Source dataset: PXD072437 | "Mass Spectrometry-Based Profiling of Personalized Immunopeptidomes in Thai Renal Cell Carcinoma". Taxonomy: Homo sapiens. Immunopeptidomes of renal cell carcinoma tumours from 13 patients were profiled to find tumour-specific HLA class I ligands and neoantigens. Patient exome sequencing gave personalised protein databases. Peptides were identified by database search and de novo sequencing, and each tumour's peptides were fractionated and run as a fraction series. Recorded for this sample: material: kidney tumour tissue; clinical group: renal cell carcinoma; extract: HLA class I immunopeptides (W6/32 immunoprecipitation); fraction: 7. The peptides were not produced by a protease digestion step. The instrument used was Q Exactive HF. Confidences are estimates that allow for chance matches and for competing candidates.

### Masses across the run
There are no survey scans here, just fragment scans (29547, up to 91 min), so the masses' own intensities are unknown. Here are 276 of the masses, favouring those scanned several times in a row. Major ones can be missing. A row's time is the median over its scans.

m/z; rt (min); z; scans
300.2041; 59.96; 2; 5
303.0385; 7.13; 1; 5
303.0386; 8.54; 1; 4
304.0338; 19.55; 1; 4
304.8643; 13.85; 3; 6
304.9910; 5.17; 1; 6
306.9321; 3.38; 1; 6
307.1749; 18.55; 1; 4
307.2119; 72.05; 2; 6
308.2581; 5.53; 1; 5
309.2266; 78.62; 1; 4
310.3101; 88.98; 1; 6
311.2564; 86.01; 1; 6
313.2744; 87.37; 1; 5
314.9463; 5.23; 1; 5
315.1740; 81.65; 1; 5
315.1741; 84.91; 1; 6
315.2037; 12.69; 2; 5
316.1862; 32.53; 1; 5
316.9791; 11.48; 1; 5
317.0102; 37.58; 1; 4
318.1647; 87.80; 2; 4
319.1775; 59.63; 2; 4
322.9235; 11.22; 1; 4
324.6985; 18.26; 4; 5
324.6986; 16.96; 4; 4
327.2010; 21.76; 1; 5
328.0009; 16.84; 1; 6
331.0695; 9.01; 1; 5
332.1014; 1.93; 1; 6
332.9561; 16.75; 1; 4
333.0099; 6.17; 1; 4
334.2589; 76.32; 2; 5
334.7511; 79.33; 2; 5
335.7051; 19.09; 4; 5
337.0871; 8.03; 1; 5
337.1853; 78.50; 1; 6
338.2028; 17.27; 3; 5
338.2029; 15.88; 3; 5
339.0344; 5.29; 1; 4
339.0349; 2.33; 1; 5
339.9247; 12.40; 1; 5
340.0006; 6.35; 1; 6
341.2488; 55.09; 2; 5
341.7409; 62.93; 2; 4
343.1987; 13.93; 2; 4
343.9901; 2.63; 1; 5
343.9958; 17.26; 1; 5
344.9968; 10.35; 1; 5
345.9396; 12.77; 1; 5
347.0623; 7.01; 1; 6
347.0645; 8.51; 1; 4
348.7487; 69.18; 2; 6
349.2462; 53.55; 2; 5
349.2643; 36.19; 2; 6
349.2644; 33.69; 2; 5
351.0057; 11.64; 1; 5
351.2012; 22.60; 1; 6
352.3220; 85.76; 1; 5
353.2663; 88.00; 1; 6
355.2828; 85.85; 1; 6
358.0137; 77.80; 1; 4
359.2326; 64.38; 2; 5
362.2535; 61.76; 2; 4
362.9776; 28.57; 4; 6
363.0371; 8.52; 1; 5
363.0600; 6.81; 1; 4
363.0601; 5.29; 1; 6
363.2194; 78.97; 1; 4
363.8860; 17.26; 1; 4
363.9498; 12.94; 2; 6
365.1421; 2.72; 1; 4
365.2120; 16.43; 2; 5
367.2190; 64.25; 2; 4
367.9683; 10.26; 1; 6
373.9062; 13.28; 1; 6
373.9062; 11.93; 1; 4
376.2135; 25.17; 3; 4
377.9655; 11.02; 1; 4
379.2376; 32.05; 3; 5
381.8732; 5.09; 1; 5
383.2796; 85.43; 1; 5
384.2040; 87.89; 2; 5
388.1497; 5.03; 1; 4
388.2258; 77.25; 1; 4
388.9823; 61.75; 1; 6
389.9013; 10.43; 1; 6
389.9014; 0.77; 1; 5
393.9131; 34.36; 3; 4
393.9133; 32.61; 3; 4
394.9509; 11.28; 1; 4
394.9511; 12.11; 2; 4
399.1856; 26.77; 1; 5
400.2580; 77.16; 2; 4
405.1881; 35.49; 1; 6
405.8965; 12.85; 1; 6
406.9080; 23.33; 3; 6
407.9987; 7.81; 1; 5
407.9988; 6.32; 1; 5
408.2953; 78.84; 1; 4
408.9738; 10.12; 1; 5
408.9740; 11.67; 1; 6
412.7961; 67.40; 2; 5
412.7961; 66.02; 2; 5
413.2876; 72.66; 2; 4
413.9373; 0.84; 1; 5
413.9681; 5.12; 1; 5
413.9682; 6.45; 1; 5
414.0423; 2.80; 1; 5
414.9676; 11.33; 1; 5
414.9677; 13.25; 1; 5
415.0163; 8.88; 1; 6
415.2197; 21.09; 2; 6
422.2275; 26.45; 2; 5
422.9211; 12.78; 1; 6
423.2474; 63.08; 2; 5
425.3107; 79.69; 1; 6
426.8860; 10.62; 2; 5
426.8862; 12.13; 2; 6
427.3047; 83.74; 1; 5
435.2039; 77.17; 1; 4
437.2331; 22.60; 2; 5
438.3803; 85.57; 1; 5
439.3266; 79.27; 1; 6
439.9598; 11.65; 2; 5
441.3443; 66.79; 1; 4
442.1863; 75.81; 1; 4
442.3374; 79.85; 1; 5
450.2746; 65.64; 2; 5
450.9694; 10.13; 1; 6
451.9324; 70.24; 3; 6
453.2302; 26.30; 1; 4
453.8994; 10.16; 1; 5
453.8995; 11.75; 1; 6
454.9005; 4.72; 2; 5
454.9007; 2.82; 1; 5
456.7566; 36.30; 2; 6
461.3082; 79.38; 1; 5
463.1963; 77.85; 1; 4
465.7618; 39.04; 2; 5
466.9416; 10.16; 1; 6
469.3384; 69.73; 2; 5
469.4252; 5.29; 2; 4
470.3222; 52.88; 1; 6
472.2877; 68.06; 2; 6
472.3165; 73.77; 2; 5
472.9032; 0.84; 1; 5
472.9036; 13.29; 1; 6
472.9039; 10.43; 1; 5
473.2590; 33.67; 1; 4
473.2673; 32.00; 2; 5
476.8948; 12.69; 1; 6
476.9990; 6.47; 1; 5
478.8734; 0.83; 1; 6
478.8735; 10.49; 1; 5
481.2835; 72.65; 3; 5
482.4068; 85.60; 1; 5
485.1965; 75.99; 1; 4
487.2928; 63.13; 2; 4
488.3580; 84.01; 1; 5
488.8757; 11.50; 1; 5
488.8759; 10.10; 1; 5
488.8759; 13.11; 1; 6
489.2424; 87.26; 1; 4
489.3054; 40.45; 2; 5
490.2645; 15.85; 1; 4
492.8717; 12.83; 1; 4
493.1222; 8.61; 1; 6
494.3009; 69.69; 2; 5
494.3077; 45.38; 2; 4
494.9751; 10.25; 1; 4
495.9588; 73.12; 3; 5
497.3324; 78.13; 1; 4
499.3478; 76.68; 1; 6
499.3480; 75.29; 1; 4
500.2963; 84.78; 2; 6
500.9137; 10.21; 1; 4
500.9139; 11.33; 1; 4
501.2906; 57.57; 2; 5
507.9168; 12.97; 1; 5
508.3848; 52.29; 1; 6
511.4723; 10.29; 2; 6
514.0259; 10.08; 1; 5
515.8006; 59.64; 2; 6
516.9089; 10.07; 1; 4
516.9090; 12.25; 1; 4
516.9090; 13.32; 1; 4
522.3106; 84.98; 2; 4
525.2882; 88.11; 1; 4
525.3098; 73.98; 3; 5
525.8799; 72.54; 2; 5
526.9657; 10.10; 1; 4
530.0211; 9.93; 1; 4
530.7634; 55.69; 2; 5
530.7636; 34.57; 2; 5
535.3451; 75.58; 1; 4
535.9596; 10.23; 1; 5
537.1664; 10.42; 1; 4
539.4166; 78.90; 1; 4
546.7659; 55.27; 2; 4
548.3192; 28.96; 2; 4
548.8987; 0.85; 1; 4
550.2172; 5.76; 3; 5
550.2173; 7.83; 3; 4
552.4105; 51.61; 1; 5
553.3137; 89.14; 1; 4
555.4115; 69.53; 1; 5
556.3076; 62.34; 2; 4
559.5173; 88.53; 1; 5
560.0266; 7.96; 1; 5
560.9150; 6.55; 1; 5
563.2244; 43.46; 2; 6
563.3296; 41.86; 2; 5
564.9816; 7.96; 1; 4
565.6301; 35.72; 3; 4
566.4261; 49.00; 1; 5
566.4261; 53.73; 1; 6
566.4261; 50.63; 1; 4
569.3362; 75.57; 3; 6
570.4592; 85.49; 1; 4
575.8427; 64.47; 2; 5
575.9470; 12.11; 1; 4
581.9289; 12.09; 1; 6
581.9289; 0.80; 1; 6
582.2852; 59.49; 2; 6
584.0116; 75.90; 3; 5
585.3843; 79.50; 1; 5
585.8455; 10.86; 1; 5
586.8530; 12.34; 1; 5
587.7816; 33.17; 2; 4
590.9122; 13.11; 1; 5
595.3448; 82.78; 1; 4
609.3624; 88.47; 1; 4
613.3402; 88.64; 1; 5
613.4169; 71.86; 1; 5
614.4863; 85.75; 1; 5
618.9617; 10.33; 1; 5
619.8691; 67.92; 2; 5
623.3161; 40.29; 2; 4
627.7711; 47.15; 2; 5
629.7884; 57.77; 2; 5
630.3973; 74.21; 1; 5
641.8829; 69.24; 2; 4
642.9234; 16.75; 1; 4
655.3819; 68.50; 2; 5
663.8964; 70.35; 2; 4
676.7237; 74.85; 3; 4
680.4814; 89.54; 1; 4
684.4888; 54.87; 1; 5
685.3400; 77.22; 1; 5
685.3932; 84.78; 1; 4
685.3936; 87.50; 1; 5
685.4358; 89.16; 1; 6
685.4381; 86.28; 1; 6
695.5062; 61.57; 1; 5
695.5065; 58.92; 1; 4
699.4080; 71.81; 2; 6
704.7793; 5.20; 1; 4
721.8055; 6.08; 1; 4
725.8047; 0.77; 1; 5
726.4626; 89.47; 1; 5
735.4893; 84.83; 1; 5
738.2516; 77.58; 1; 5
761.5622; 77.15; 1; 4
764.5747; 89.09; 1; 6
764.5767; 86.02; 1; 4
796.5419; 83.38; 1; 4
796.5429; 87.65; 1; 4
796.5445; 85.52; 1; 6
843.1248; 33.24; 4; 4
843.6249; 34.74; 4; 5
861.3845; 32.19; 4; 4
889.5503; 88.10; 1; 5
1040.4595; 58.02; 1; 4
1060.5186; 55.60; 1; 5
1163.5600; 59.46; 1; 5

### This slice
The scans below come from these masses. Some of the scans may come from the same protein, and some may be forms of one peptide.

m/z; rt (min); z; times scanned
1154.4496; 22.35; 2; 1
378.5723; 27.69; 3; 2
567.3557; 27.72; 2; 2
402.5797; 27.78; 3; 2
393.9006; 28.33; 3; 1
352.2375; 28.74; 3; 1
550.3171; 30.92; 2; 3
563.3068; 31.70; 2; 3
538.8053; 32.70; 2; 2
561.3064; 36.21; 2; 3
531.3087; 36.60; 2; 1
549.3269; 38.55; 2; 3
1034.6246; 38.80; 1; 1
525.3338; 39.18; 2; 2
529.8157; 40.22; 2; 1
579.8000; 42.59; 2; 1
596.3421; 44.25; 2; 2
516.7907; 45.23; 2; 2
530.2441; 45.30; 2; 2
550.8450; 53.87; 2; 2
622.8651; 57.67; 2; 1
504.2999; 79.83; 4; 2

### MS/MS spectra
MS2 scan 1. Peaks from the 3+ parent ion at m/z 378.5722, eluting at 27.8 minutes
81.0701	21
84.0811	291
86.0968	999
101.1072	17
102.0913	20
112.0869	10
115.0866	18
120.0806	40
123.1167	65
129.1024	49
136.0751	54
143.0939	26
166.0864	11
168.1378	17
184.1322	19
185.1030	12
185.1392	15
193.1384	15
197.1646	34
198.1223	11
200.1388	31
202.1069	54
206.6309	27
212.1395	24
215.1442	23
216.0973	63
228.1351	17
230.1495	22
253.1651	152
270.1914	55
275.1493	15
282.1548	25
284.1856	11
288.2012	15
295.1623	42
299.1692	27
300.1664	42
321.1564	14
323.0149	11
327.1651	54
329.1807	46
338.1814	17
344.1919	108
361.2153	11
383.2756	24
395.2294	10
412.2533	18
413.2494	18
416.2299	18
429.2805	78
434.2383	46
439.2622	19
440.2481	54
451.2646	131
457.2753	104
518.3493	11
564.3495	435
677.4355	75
Annotated peaks:
295.1623	y(2)
451.2646	y(3)
564.3495	y(4)
677.4355	y(5)
230.1495	b(2)
344.1919	b(3)
457.2753	b(4)
434.2383	y(3)-NH3
212.1395	b(2)-H2O
327.1651	b(3)-NH3
439.2622	b(4)-H2O
440.2481	b(4)-NH3
101.1072	a(1)
429.2805	a(4)
200.1388	int(NI-CO)
216.0973	int(TN)
228.1351	int(NI)
270.1914	int(LR)
329.1807	int(TNI)
383.2756	int(LLR)
84.0811	immonium K-NH3
86.0968	immonium L/I
112.0869	immonium R-NH3
136.0751	immonium Y
Peptide call: KTNILLRYL
Match confidence: very strong, 99%
Source protein: DET1- and DDB1-associated protein 1 (DDA1, Q9BW61)

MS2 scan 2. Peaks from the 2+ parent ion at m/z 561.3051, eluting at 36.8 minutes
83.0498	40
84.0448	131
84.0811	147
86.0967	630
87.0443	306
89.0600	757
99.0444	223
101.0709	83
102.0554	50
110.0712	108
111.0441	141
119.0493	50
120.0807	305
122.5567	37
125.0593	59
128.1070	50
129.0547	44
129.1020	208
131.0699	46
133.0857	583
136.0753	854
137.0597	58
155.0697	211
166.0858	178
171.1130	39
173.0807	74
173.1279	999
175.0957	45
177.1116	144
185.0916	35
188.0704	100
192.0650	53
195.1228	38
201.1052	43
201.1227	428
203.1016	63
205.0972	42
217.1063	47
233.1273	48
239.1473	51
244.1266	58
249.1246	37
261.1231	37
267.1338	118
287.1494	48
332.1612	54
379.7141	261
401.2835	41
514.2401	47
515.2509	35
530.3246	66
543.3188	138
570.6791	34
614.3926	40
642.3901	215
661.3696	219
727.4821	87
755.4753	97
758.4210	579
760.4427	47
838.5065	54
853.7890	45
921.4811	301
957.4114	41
Annotated peaks:
401.2835	y(3)
530.3246	y(4)
661.3696	y(5)
758.4210	y(6)
379.7141	y(6)++
921.4811	y(7)
201.1227	b(2)
173.1279	a(2)
233.1273	int(YP-CO)
261.1231	int(YP)
514.2401	int(PMER)
84.0448	immonium E-H2O
86.0967	immonium L/I
102.0554	immonium E
136.0753	immonium Y
Peptide call: TVYPMERLL
Match confidence: very strong, 99%
Source protein: LIM domain and actin-binding protein 1 (LIMA1, Q9UHB6)

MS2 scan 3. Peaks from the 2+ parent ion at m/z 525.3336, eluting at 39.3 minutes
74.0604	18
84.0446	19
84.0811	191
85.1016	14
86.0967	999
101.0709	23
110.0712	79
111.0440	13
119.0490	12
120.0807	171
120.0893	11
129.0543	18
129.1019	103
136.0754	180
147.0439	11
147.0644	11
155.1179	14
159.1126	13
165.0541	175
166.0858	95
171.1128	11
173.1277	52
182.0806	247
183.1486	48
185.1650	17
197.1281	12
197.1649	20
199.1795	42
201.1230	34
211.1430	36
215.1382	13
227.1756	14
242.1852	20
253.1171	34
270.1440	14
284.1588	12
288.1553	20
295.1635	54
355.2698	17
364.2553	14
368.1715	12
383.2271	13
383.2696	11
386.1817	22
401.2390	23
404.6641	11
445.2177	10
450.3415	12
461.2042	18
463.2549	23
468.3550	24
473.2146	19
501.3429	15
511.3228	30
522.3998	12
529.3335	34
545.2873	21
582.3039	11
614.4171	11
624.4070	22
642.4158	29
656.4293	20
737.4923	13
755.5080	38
Annotated peaks:
182.0806	y(1)
295.1635	y(2)
582.3039	y(5)
227.1756	b(2)
355.2698	b(3)
468.3550	b(4)
656.4293	b(6)
755.5080	b(7)
463.2549	y(4)-H2O
450.3415	b(4)-H2O
737.4923	b(7)-H2O
199.1795	a(2)
197.1281	int(IT-H2O)
215.1382	int(IT)
242.1852	int(LK)
270.1440	int(TSV-H2O)
288.1553	int(TSV)
401.2390	int(ITSV)
74.0604	immonium T
84.0811	immonium K-NH3
86.0967	immonium L/I
136.0754	immonium Y
Peptide call: LLKITSVLY
Match confidence: strong, 95%
Source protein: Clusterin-associated protein 1 (CLUAP1, Q96AJ1)

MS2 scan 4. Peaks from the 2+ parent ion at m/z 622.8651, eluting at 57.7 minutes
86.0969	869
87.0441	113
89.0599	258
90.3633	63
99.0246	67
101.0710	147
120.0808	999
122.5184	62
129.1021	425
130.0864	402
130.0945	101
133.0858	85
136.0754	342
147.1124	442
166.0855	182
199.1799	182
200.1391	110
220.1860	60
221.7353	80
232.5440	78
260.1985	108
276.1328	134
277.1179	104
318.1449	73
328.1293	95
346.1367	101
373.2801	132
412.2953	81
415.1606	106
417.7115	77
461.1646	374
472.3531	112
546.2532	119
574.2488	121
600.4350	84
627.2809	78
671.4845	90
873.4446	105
Annotated peaks:
147.1124	y(1)
260.1985	y(2)
373.2801	y(3)
472.3531	y(4)
600.4350	y(5)
671.4845	y(6)
346.1367	b(3)
461.1646	b(4)
574.2488	b(5)
129.1021	y(1)-H2O
130.0864	y(1)-NH3
328.1293	b(3)-H2O
627.2809	b(6)-H2O
318.1449	a(3)
546.2532	a(5)
200.1391	int(AK)
412.2953	int(LAKV)
86.0969	immonium L/I
101.0710	immonium Q
120.0808	immonium F
Peptide call: [-17.0265]-QSFDLAKVLLK
Match confidence: very strong, 99%
Source protein: Sister chromatid cohesion protein PDS5 homolog A (PDS5A, Q29RF7)

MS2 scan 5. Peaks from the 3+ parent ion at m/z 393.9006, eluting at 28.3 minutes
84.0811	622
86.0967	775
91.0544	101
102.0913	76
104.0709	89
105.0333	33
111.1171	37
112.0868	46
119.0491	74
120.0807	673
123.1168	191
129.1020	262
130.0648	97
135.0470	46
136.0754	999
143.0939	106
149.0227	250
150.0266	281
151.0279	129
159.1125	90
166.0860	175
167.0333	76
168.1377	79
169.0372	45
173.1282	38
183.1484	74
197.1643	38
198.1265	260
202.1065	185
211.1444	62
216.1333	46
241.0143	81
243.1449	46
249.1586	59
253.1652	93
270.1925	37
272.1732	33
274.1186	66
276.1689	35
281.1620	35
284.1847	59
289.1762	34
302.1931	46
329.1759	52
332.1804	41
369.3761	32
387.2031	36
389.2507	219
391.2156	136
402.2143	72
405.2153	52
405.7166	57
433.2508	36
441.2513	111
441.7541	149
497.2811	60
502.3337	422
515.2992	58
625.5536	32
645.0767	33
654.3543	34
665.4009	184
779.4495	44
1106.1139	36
Annotated peaks:
389.2507	y(3)
502.3337	y(4)
665.4009	y(5)
216.1333	b(2)
402.2143	b(3)
515.2992	b(4)
198.1265	b(2)-H2O
497.2811	b(4)-H2O
387.2031	int(SWL)
433.2508	int(YLR)
84.0811	immonium K-NH3
86.0967	immonium L/I
112.0868	immonium R-NH3
136.0754	immonium Y
Peptide call: KSWLYLRTL
Match confidence: very strong, 99%
Source protein: Platelet-activating factor acetylhydrolase (PLA2G7, Q13093)

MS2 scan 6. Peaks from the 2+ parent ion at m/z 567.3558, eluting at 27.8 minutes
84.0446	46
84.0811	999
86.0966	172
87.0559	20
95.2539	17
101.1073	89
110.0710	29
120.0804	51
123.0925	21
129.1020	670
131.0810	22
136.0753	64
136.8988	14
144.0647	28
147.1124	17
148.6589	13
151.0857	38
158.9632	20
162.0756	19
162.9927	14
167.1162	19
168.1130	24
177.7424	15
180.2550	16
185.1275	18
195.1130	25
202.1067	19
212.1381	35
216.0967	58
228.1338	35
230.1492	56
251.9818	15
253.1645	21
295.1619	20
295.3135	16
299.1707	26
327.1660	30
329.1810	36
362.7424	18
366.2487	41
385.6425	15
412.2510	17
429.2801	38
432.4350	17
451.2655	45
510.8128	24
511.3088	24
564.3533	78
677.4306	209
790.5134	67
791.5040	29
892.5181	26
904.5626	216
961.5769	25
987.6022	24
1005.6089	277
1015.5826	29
Same neutral mass as scan 1, in a different charge state and at about the same time. Shared peaks include scan 1's b(2), y(2), y(3), y(4) and y(5).
Annotated peaks:
295.1619	y(2)
451.2655	y(3)
564.3533	y(4)
677.4306	y(5)
790.5134	y(6)
904.5626	y(7)
1005.6089	y(8)
230.1492	b(2)
987.6022	y(8)-H2O
212.1381	b(2)-H2O
327.1660	b(3)-NH3
101.1073	a(1)
329.1810	int(TNI)
84.0811	immonium K-NH3
86.0966	immonium L/I
87.0559	immonium N
136.0753	immonium Y
791.5040	y(6) 13C
Peptide call: KTNILLRYL
Match confidence: very strong, 99%
Source protein: DET1- and DDB1-associated protein 1 (DDA1, Q9BW61)

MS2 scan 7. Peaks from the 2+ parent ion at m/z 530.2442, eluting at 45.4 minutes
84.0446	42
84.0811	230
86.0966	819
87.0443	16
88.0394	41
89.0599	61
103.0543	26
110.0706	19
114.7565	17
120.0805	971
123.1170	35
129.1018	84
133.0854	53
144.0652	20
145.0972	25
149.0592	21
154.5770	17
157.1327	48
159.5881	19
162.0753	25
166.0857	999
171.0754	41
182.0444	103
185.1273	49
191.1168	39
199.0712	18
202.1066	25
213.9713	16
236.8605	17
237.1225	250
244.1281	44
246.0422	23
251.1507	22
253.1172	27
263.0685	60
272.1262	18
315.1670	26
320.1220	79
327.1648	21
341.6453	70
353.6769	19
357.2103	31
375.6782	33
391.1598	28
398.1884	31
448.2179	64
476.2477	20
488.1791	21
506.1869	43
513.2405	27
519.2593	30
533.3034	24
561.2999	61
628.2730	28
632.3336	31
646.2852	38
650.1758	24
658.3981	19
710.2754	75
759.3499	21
Annotated peaks:
166.0857	y(1)
237.1225	y(2)
263.0685	b(2)
391.1598	b(3)
506.1869	b(4)
710.2754	b(6)
199.0712	b(2)-CH4SO
327.1648	b(3)-CH4SO
488.1791	b(4)-H2O
646.2852	b(6)-CH4SO
88.0394	a(1)
157.1327	int(LA-CO)
185.1273	int(LA)
244.1281	int(KD)
320.1220	int(DGF)
448.2179	int(KDGF)
84.0811	immonium K-NH3
86.0966	immonium L/I
120.0805	immonium F
Peptide call: DM[+15.9949]KDGFLAF
Match confidence: very strong, 99%
Source protein: Trafficking protein particle complex subunit 1 (TRAPPC1, Q9Y5R8)

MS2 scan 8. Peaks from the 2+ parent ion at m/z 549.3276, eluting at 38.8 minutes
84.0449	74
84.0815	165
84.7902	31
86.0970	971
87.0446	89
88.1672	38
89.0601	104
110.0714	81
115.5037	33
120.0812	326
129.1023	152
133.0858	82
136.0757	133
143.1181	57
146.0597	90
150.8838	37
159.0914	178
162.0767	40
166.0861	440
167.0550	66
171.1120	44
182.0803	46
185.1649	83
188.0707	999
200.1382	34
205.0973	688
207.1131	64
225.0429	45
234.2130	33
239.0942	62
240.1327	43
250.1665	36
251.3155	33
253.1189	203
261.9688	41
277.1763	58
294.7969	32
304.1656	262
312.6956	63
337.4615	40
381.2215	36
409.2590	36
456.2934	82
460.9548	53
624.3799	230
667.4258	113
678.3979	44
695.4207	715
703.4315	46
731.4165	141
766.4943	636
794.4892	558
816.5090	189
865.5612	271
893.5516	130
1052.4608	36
Annotated peaks:
205.0973	y(1)
304.1656	y(2)
456.2934	b(4)
277.1763	b(5)++
624.3799	b(6)
312.6956	b(6)++
695.4207	b(7)
794.4892	b(8)
893.5516	b(9)
678.3979	b(7)-NH3
667.4258	a(7)
766.4943	a(8)
865.5612	a(9)
143.1181	int(AV-CO)
171.1120	int(AV)
240.1327	int(PAA)
86.0970	immonium L/I
159.0914	immonium W
Peptide call: RSLVPAAVVW
Match confidence: very strong, 99%
Source protein: Mitochondrial fission process protein 1 (MTFP1, Q9UDX5)

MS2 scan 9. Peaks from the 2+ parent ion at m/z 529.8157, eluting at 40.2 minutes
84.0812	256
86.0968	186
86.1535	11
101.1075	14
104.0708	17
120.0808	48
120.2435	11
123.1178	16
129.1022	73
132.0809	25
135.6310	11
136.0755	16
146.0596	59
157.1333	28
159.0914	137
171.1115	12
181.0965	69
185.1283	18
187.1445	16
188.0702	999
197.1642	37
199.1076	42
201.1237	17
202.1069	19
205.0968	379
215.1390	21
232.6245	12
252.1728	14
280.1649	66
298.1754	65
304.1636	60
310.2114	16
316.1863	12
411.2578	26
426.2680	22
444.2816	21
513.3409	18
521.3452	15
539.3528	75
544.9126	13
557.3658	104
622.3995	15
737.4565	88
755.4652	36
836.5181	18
Annotated peaks:
205.0968	y(1)
304.1636	y(2)
444.2816	b(4)
557.3658	b(5)
755.4652	b(7)
426.2680	b(4)-H2O
539.3528	b(5)-H2O
737.4565	b(7)-H2O
836.5181	b(8)-H2O
101.1075	a(1)
280.1649	int(PTV-H2O)
298.1754	int(PTV)
316.1863	int(TLT)
411.2578	int(LPTV)
84.0812	immonium K-NH3
86.0968	immonium L/I
159.0914	immonium W
Peptide call: KTLTLPTVW
Match confidence: very strong, 99%
Source protein: Lipase maturation factor 2 (LMF2, Q9BU23)

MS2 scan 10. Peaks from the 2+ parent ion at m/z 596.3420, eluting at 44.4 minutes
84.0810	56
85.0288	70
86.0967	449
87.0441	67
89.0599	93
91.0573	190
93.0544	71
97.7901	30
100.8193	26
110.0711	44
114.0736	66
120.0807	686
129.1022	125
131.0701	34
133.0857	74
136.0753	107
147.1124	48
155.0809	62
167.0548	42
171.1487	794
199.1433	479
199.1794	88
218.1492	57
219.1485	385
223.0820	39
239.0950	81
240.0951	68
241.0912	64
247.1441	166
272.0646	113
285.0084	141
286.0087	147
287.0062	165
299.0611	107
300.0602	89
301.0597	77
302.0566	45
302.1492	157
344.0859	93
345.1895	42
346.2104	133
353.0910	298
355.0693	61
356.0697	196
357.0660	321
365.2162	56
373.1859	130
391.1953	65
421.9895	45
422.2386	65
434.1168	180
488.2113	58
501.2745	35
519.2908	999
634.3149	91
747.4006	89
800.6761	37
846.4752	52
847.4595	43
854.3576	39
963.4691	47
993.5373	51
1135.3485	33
Annotated peaks:
147.1124	y(1)
218.1492	y(2)
365.2162	y(3)
422.2386	y(4)
519.2908	y(5)
634.3149	y(6)
747.4006	y(7)
846.4752	y(8)
993.5373	y(9)
199.1433	b(2)
346.2104	b(3)
129.1022	y(1)-H2O
171.1487	a(2)
155.0809	int(PG)
219.1485	int(VF-CO)
247.1441	int(VF)
302.1492	int(PGF)
373.1859	int(PGFA)
84.0810	immonium K-NH3
86.0967	immonium L/I
120.0807	immonium F
Peptide call: VVFVIDPGFAK
Match confidence: very strong, 99%
Source protein: ATP-dependent RNA helicase DHX15 (DHX15, O43143)

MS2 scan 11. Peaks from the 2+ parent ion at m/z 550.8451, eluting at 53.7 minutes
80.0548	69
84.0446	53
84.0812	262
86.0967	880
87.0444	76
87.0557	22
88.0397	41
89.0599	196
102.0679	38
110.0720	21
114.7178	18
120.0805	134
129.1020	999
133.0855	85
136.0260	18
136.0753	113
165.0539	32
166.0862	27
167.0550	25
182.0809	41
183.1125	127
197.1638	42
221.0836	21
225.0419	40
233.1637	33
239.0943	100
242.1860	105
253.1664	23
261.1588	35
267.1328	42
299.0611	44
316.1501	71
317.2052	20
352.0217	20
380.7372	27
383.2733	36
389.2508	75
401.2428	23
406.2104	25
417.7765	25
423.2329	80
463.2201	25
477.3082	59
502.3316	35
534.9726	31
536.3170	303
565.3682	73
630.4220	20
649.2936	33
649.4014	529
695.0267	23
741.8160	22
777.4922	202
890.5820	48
Annotated peaks:
166.0862	y(1)
267.1328	y(2)
423.2329	y(3)
536.3170	y(4)
649.4014	y(5)
777.4922	y(6)
389.2508	y(6)++
890.5820	y(7)
565.3682	b(5)
417.7765	b(7)++
406.2104	y(3)-NH3
380.7372	y(6)-NH3++
84.0446	a(1)
183.1125	a(2)
242.1860	int(LK)
383.2733	int(LLR)
84.0812	immonium K-NH3
86.0967	immonium L/I
120.0805	immonium F
Peptide call: [-17.0265]-QVLKLLRTF
Match confidence: very strong, 99%
Source protein: Protein Smaug homolog 2 (SAMD4B, Q5PRF9)

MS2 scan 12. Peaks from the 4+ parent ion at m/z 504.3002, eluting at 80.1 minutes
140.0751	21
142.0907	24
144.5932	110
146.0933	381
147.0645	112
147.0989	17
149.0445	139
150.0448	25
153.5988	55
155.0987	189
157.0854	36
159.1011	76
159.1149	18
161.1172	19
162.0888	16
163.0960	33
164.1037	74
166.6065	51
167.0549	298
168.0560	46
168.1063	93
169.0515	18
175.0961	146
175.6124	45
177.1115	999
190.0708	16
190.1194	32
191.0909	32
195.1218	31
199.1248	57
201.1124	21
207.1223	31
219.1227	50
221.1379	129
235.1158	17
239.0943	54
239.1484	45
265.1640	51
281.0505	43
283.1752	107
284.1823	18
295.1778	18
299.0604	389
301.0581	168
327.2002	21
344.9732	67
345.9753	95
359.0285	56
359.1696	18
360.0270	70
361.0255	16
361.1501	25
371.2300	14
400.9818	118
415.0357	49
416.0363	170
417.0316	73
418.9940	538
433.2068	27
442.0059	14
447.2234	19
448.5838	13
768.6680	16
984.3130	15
Annotated peaks: no assignments
Peptide call: no confident match

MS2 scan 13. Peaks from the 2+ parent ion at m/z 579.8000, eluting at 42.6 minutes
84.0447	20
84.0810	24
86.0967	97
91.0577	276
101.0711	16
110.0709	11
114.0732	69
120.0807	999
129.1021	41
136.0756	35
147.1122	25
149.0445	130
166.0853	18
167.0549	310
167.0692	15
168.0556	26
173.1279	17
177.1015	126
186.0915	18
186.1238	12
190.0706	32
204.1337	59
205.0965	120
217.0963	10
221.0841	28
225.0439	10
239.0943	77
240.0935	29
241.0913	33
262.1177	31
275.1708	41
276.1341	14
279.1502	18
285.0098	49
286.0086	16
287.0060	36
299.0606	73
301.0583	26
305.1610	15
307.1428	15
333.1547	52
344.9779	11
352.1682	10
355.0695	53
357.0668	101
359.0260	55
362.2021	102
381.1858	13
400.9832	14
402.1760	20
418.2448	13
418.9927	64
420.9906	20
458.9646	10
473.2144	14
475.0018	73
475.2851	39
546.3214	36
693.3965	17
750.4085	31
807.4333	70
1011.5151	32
Annotated peaks:
147.1122	y(1)
204.1337	y(2)
275.1708	y(3)
362.2021	y(4)
475.2851	y(5)
546.3214	y(6)
693.3965	y(7)
750.4085	y(8)
807.4333	y(9)
1011.5151	y(11)
205.0965	b(2)
352.1682	b(3)
129.1021	y(1)-H2O
186.1238	y(2)-H2O
177.1015	a(2)
262.1177	int(GFG)
276.1341	int(GFA)
333.1547	int(GGFA)
84.0810	immonium K-NH3
86.0967	immonium L/I
120.0807	immonium F
Peptide call: FGFGGFAISAGK
Match confidence: very strong, 99%
Source protein: ATP-dependent RNA helicase DDX42 (DDX42, Q86XP3)

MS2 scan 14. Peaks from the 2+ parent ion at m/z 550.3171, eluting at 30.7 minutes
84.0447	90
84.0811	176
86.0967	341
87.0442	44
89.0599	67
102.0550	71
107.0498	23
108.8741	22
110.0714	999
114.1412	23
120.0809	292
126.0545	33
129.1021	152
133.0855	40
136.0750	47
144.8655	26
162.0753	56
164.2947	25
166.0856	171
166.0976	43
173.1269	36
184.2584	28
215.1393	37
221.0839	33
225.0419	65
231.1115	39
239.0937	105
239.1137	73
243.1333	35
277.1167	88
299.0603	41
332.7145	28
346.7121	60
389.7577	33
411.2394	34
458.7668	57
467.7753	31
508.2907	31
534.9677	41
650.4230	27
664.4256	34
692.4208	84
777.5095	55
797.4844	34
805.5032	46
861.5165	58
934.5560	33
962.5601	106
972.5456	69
Annotated peaks:
166.0856	y(1)
861.5165	y(7)
962.5601	y(8)
239.1137	b(2)
508.2907	b(4)
692.4208	b(6)
346.7121	b(6)++
805.5032	b(7)
934.5560	b(8)
467.7753	b(8)++
277.1167	y(2)-H2O
458.7668	b(8)-H2O++
664.4256	a(6)
777.5095	a(7)
215.1393	int(TL)
243.1333	int(LE)
84.0447	immonium E-H2O
86.0967	immonium L/I
102.0550	immonium E
110.0714	immonium H
120.0809	immonium F
Peptide call: HTLRLALEF
Match confidence: very strong, 99%
Source protein: Agrin (AGRN, O00468)

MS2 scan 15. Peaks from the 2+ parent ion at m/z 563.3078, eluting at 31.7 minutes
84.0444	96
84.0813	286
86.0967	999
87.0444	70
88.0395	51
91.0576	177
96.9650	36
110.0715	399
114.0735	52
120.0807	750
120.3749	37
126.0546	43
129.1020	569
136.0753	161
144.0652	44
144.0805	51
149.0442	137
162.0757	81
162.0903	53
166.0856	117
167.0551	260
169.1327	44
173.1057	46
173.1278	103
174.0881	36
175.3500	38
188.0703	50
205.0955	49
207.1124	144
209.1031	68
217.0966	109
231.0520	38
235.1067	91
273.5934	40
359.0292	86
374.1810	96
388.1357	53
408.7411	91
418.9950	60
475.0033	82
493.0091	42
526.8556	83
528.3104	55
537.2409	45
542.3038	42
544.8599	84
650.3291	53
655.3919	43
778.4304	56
Annotated peaks:
166.0856	y(1)
374.1810	y(3)
537.2409	y(4)
650.3291	y(5)
778.4304	y(6)
235.1067	b(2)
217.0966	b(2)-H2O
207.1124	a(2)
209.1031	int(HA)
542.3038	int(KLYH)
84.0813	immonium K-NH3
86.0967	immonium L/I
110.0715	immonium H
120.0807	immonium F
136.0753	immonium Y
Peptide call: FSLKLYHAF
Match confidence: very strong, 99%
Source protein: Plasma protease C1 inhibitor (SERPING1, P05155)

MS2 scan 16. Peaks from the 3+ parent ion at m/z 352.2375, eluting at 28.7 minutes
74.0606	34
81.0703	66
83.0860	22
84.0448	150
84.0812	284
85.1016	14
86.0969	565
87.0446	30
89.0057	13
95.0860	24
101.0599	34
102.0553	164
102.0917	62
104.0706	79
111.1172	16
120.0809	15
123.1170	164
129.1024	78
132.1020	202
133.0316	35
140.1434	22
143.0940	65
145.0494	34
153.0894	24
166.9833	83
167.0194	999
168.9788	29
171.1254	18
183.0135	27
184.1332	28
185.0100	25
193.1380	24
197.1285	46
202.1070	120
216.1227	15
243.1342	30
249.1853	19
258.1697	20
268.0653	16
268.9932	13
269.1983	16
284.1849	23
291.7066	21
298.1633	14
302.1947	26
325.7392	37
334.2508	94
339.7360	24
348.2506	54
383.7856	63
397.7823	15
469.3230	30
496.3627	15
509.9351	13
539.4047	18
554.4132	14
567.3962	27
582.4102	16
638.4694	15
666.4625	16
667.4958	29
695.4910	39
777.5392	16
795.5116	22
Annotated peaks:
132.1020	y(1)
469.3230	b(4)
582.4102	b(5)
291.7066	b(5)++
695.4910	b(6)
348.2506	b(6)++
397.7823	b(7)++
243.1342	y(2)-H2O
339.7360	b(6)-NH3++
777.5392	b(7)-NH3
554.4132	a(5)
667.4958	a(6)
496.3627	int(LRLL)
84.0448	immonium E-H2O
84.0812	immonium K-NH3
86.0969	immonium L/I
102.0553	immonium E
Peptide call: KALRLLVEL
Match confidence: very strong, 98%
Source protein: Phosphatidylinositol 3,4,5-trisphosphate-dependent Rac exchanger 1 protein (PREX1, Q8TCU6)

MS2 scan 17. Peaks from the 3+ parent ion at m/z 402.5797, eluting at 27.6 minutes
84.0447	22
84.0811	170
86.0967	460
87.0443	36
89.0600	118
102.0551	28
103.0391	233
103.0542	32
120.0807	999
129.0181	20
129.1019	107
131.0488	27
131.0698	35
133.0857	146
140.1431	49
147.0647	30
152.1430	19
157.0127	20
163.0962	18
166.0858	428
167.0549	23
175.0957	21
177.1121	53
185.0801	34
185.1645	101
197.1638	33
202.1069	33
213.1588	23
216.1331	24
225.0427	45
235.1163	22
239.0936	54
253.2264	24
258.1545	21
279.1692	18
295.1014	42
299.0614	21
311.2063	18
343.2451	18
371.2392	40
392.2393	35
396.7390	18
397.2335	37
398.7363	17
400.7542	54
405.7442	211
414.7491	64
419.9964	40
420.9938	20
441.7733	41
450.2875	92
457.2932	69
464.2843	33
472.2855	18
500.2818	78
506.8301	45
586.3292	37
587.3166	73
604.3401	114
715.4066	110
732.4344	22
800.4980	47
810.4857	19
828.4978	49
Annotated peaks:
166.0858	y(1)
279.1692	y(2)
258.1545	b(2)
371.2392	b(3)
500.2818	b(4)
587.3166	b(5)
715.4066	b(6)
828.4978	b(7)
414.7491	b(7)++
464.2843	b(8)++
810.4857	b(7)-H2O
405.7442	b(7)-H2O++
343.2451	a(3)
472.2855	a(4)
800.4980	a(7)
185.1645	int(LV-CO)
213.1588	int(LV)
216.1331	int(SK)
84.0447	immonium E-H2O
84.0811	immonium K-NH3
86.0967	immonium L/I
102.0551	immonium E
120.0807	immonium F
Peptide call: RTLESKLVLF
Match confidence: very strong, 99%
Source protein: Prenylated Rab acceptor protein 1 (RABAC1, Q9UI14)

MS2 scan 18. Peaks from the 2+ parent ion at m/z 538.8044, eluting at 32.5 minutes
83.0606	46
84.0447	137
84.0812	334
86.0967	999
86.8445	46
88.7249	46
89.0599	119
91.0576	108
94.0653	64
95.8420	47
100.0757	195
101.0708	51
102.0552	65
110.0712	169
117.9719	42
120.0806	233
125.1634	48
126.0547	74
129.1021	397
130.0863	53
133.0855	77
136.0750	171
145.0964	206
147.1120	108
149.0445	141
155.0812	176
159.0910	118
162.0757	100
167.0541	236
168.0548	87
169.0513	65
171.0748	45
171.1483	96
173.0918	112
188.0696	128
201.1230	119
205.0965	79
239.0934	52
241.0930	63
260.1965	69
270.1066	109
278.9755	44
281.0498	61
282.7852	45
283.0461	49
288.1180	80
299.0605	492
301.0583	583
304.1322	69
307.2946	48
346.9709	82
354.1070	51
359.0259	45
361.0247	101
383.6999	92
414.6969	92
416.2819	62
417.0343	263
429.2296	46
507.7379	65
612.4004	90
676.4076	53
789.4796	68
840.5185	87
Annotated peaks:
147.1120	y(1)
260.1965	y(2)
416.2819	y(4)
676.4076	y(6)
789.4796	y(7)
173.0918	b(2)
288.1180	b(3)
129.1021	y(1)-H2O
130.0863	y(1)-NH3
612.4004	y(6)-CH4SO
840.5185	y(8)-CH4SO
155.0812	b(2)-H2O
270.1066	b(3)-H2O
145.0964	a(2)
304.1322	int(M[+15.9949]GV)
84.0812	immonium K-NH3
86.0967	immonium L/I
Peptide call: ATDILM[+15.9949]GVLK
Match confidence: very strong, 99%
Source protein: ATP-dependent RNA helicase DHX15 (DHX15, O43143)

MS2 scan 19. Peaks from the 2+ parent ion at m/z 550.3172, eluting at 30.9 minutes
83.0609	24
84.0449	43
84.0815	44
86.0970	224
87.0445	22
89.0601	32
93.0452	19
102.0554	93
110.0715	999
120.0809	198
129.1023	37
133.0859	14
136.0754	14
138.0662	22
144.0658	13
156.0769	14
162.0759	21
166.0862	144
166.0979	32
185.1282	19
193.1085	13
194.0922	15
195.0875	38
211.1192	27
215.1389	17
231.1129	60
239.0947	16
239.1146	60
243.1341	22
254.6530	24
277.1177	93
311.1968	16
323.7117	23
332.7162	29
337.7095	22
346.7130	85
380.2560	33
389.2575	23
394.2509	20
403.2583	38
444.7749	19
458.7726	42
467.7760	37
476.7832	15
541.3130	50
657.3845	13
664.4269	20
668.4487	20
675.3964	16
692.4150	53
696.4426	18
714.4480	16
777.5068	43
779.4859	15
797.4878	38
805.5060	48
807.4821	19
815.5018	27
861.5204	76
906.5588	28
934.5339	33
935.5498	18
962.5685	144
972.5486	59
Same precursor as scan 14 and at about the same time. The peaks in common include scan 14's b(2), b(6), b(6)++, b(7), b(8)++, y(1), y(7) and y(8).
Annotated peaks:
166.0862	y(1)
861.5204	y(7)
962.5685	y(8)
239.1146	b(2)
254.6530	b(4)++
311.1968	b(5)++
692.4150	b(6)
346.7130	b(6)++
805.5060	b(7)
403.2583	b(7)++
934.5339	b(8)
467.7760	b(8)++
277.1177	y(2)-H2O
675.3964	b(6)-NH3
337.7095	b(6)-H2O++
394.2509	b(7)-H2O++
458.7726	b(8)-H2O++
211.1192	a(2)
664.4269	a(6)
777.5068	a(7)
906.5588	a(8)
541.3130	p-H2O++
185.1282	int(LA)
215.1389	int(TL)
243.1341	int(LE)
84.0449	immonium E-H2O
86.0970	immonium L/I
102.0554	immonium E
110.0715	immonium H
120.0809	immonium F
935.5498	b(8) 13C
Peptide call: HTLRLALEF
Match confidence: very strong, 99%
Source protein: Agrin (AGRN, O00468)

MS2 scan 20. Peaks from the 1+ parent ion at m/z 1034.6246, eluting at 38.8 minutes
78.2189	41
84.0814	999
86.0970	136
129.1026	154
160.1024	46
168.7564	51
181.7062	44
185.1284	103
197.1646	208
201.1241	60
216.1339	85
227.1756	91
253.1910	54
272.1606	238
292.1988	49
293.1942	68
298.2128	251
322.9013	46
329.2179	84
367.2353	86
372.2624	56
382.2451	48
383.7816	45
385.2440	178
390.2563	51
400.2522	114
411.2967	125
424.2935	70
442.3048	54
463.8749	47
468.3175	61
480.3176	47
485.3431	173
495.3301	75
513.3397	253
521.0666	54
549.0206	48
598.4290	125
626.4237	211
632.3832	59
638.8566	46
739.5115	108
Annotated peaks:
216.1339	b(2)
329.2179	b(3)
400.2522	b(4)
513.3397	b(5)
626.4237	b(6)
739.5115	b(7)
382.2451	b(4)-H2O
495.3301	b(5)-H2O
372.2624	a(4)
485.3431	a(5)
598.4290	a(6)
272.1606	int(SLA)
298.2128	int(LAL)
385.2440	int(SLAL)
411.2967	int(LALL)
84.0814	immonium K-NH3
86.0970	immonium L/I
Peptide call: KSLALLLNY
Match confidence: very strong, 99%
Source protein: Mortality factor 4-like protein 1 (MORF4L1, Q9UBU8)

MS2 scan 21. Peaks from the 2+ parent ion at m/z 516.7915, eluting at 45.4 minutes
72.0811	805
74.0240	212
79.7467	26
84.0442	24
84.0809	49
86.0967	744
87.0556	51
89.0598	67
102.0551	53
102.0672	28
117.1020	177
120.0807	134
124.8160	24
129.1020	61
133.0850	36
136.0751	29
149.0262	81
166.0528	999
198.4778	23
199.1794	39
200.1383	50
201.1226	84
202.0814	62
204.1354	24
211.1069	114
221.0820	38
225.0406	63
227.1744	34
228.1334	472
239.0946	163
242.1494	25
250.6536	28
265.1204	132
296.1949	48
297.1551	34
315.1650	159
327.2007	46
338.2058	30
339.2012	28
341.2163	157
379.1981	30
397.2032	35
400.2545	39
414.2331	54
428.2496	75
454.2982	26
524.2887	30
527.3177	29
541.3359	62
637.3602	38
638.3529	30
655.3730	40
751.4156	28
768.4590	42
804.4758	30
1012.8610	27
Annotated peaks:
166.0528	y(1)
265.1204	y(2)
228.1334	b(2)
341.2163	b(3)
454.2982	b(4)
541.3359	b(5)
655.3730	b(6)
768.4590	b(7)
102.0551	y(1)-CH4SO
201.1226	y(2)-CH4SO
428.2496	y(4)-CH4SO
211.1069	b(2)-NH3
637.3602	b(6)-H2O
638.3529	b(6)-NH3
200.1383	a(2)
199.1794	int(IL-CO)
202.0814	int(SN)
227.1744	int(IL)
242.1494	int(QI)
297.1551	int(LSN-H2O)
315.1650	int(LSN)
327.2007	int(NLV)
414.2331	int(SNLV)
72.0811	immonium V
84.0442	immonium Q-NH3
86.0967	immonium L/I
87.0556	immonium N
Peptide call: VQILSNLVM[+15.9949]
Match confidence: very strong, 99%
Source protein: Protein Niban 2 (NIBAN2, Q96TA1)

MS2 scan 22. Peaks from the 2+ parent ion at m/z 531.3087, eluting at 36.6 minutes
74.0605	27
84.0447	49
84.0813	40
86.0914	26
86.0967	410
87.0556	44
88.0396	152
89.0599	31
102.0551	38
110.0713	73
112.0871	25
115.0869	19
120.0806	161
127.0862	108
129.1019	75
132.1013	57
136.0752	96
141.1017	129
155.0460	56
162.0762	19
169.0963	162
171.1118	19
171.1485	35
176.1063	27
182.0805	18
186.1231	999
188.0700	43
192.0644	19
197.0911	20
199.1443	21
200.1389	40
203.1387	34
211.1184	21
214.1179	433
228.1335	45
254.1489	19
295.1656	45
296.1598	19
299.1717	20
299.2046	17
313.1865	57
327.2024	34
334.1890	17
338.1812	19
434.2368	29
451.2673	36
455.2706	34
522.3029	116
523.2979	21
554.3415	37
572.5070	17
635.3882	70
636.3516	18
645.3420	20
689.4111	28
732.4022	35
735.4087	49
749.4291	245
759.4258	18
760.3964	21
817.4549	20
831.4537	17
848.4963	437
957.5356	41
Annotated peaks:
132.1013	y(1)
295.1656	y(2)
451.2673	y(3)
522.3029	y(4)
635.3882	y(5)
749.4291	y(6)
848.4963	y(7)
214.1179	b(2)
313.1865	b(3)
434.2368	y(3)-NH3
732.4022	y(6)-NH3
197.0911	b(2)-NH3
296.1598	b(3)-NH3
87.0556	a(1)
186.1231	a(2)
171.1485	int(VV-CO)
199.1443	int(VV)
200.1389	int(NI-CO)
228.1335	int(NI)
299.1717	int(NIA)
327.2024	int(VNI)
455.2706	int(NIAR)
86.0967	immonium L/I
112.0871	immonium R-NH3
136.0752	immonium Y
523.2979	y(4) 13C
Peptide call: NVVNIARYL
Match confidence: very strong, 99%
Source protein: Nuclear pore complex protein Nup205 (NUP205, Q92621)

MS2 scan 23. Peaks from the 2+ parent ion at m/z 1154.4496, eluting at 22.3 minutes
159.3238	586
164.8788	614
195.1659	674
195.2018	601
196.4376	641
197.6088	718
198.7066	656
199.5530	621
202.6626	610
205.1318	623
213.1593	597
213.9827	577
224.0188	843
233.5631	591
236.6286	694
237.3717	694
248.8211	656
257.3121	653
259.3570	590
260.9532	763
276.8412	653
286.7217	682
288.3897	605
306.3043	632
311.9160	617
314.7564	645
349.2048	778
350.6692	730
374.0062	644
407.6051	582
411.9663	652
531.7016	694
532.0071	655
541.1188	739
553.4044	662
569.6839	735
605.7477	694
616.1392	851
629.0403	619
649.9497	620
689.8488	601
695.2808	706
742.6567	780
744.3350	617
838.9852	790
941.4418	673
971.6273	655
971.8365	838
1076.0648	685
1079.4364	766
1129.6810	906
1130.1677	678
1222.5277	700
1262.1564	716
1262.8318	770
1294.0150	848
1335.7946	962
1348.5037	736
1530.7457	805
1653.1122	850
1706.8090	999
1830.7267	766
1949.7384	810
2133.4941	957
Annotated peaks: no assignments
Peptide call: no confident match

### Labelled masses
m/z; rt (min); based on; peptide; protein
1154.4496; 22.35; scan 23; unknown; -
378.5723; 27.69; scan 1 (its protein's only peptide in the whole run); KTNILLRYL; DDA1 (rests on one peptide)
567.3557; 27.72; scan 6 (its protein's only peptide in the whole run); KTNILLRYL; DDA1 (rests on one peptide)
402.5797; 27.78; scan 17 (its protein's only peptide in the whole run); RTLESKLVLF; RABAC1 (rests on one peptide)
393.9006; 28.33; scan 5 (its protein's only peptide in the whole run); KSWLYLRTL; PLA2G7 (rests on one peptide)
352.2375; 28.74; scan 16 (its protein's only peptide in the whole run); KALRLLVEL; PREX1 (rests on one peptide)
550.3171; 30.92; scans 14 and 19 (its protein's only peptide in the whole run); HTLRLALEF; AGRN (rests on one peptide)
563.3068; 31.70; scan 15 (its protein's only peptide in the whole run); FSLKLYHAF; SERPING1 (rests on one peptide)
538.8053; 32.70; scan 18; ATDILM[+15.9949]GVLK; DHX15
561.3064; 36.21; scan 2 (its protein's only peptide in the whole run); TVYPMERLL; LIMA1 (rests on one peptide)
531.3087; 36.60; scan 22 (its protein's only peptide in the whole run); NVVNIARYL; NUP205 (rests on one peptide)
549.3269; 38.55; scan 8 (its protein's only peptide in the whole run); RSLVPAAVVW; MTFP1 (rests on one peptide)
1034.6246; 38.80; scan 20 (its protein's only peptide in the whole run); KSLALLLNY; MORF4L1 (rests on one peptide)
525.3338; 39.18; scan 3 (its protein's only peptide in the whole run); LLKITSVLY; CLUAP1 (rests on one peptide)
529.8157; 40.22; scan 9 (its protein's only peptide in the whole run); KTLTLPTVW; LMF2 (rests on one peptide)
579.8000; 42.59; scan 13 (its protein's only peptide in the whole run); FGFGGFAISAGK; DDX42 (rests on one peptide)
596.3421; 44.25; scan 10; VVFVIDPGFAK; DHX15
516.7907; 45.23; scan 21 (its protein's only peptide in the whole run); VQILSNLVM[+15.9949]; NIBAN2 (rests on one peptide)
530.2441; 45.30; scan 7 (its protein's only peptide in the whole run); DM[+15.9949]KDGFLAF; TRAPPC1 (rests on one peptide)
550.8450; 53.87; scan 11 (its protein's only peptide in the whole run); [-17.0265]-QVLKLLRTF; SAMD4B (rests on one peptide)
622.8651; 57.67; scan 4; [-17.0265]-QSFDLAKVLLK; PDS5A
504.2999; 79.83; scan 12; unknown; -

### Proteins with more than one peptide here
- Scans 10 and 18: 2 peptides of ATP-dependent RNA helicase DHX15 (DHX15, O43143). These scans cover residues 268-277 and 433-443 of its 795 residues.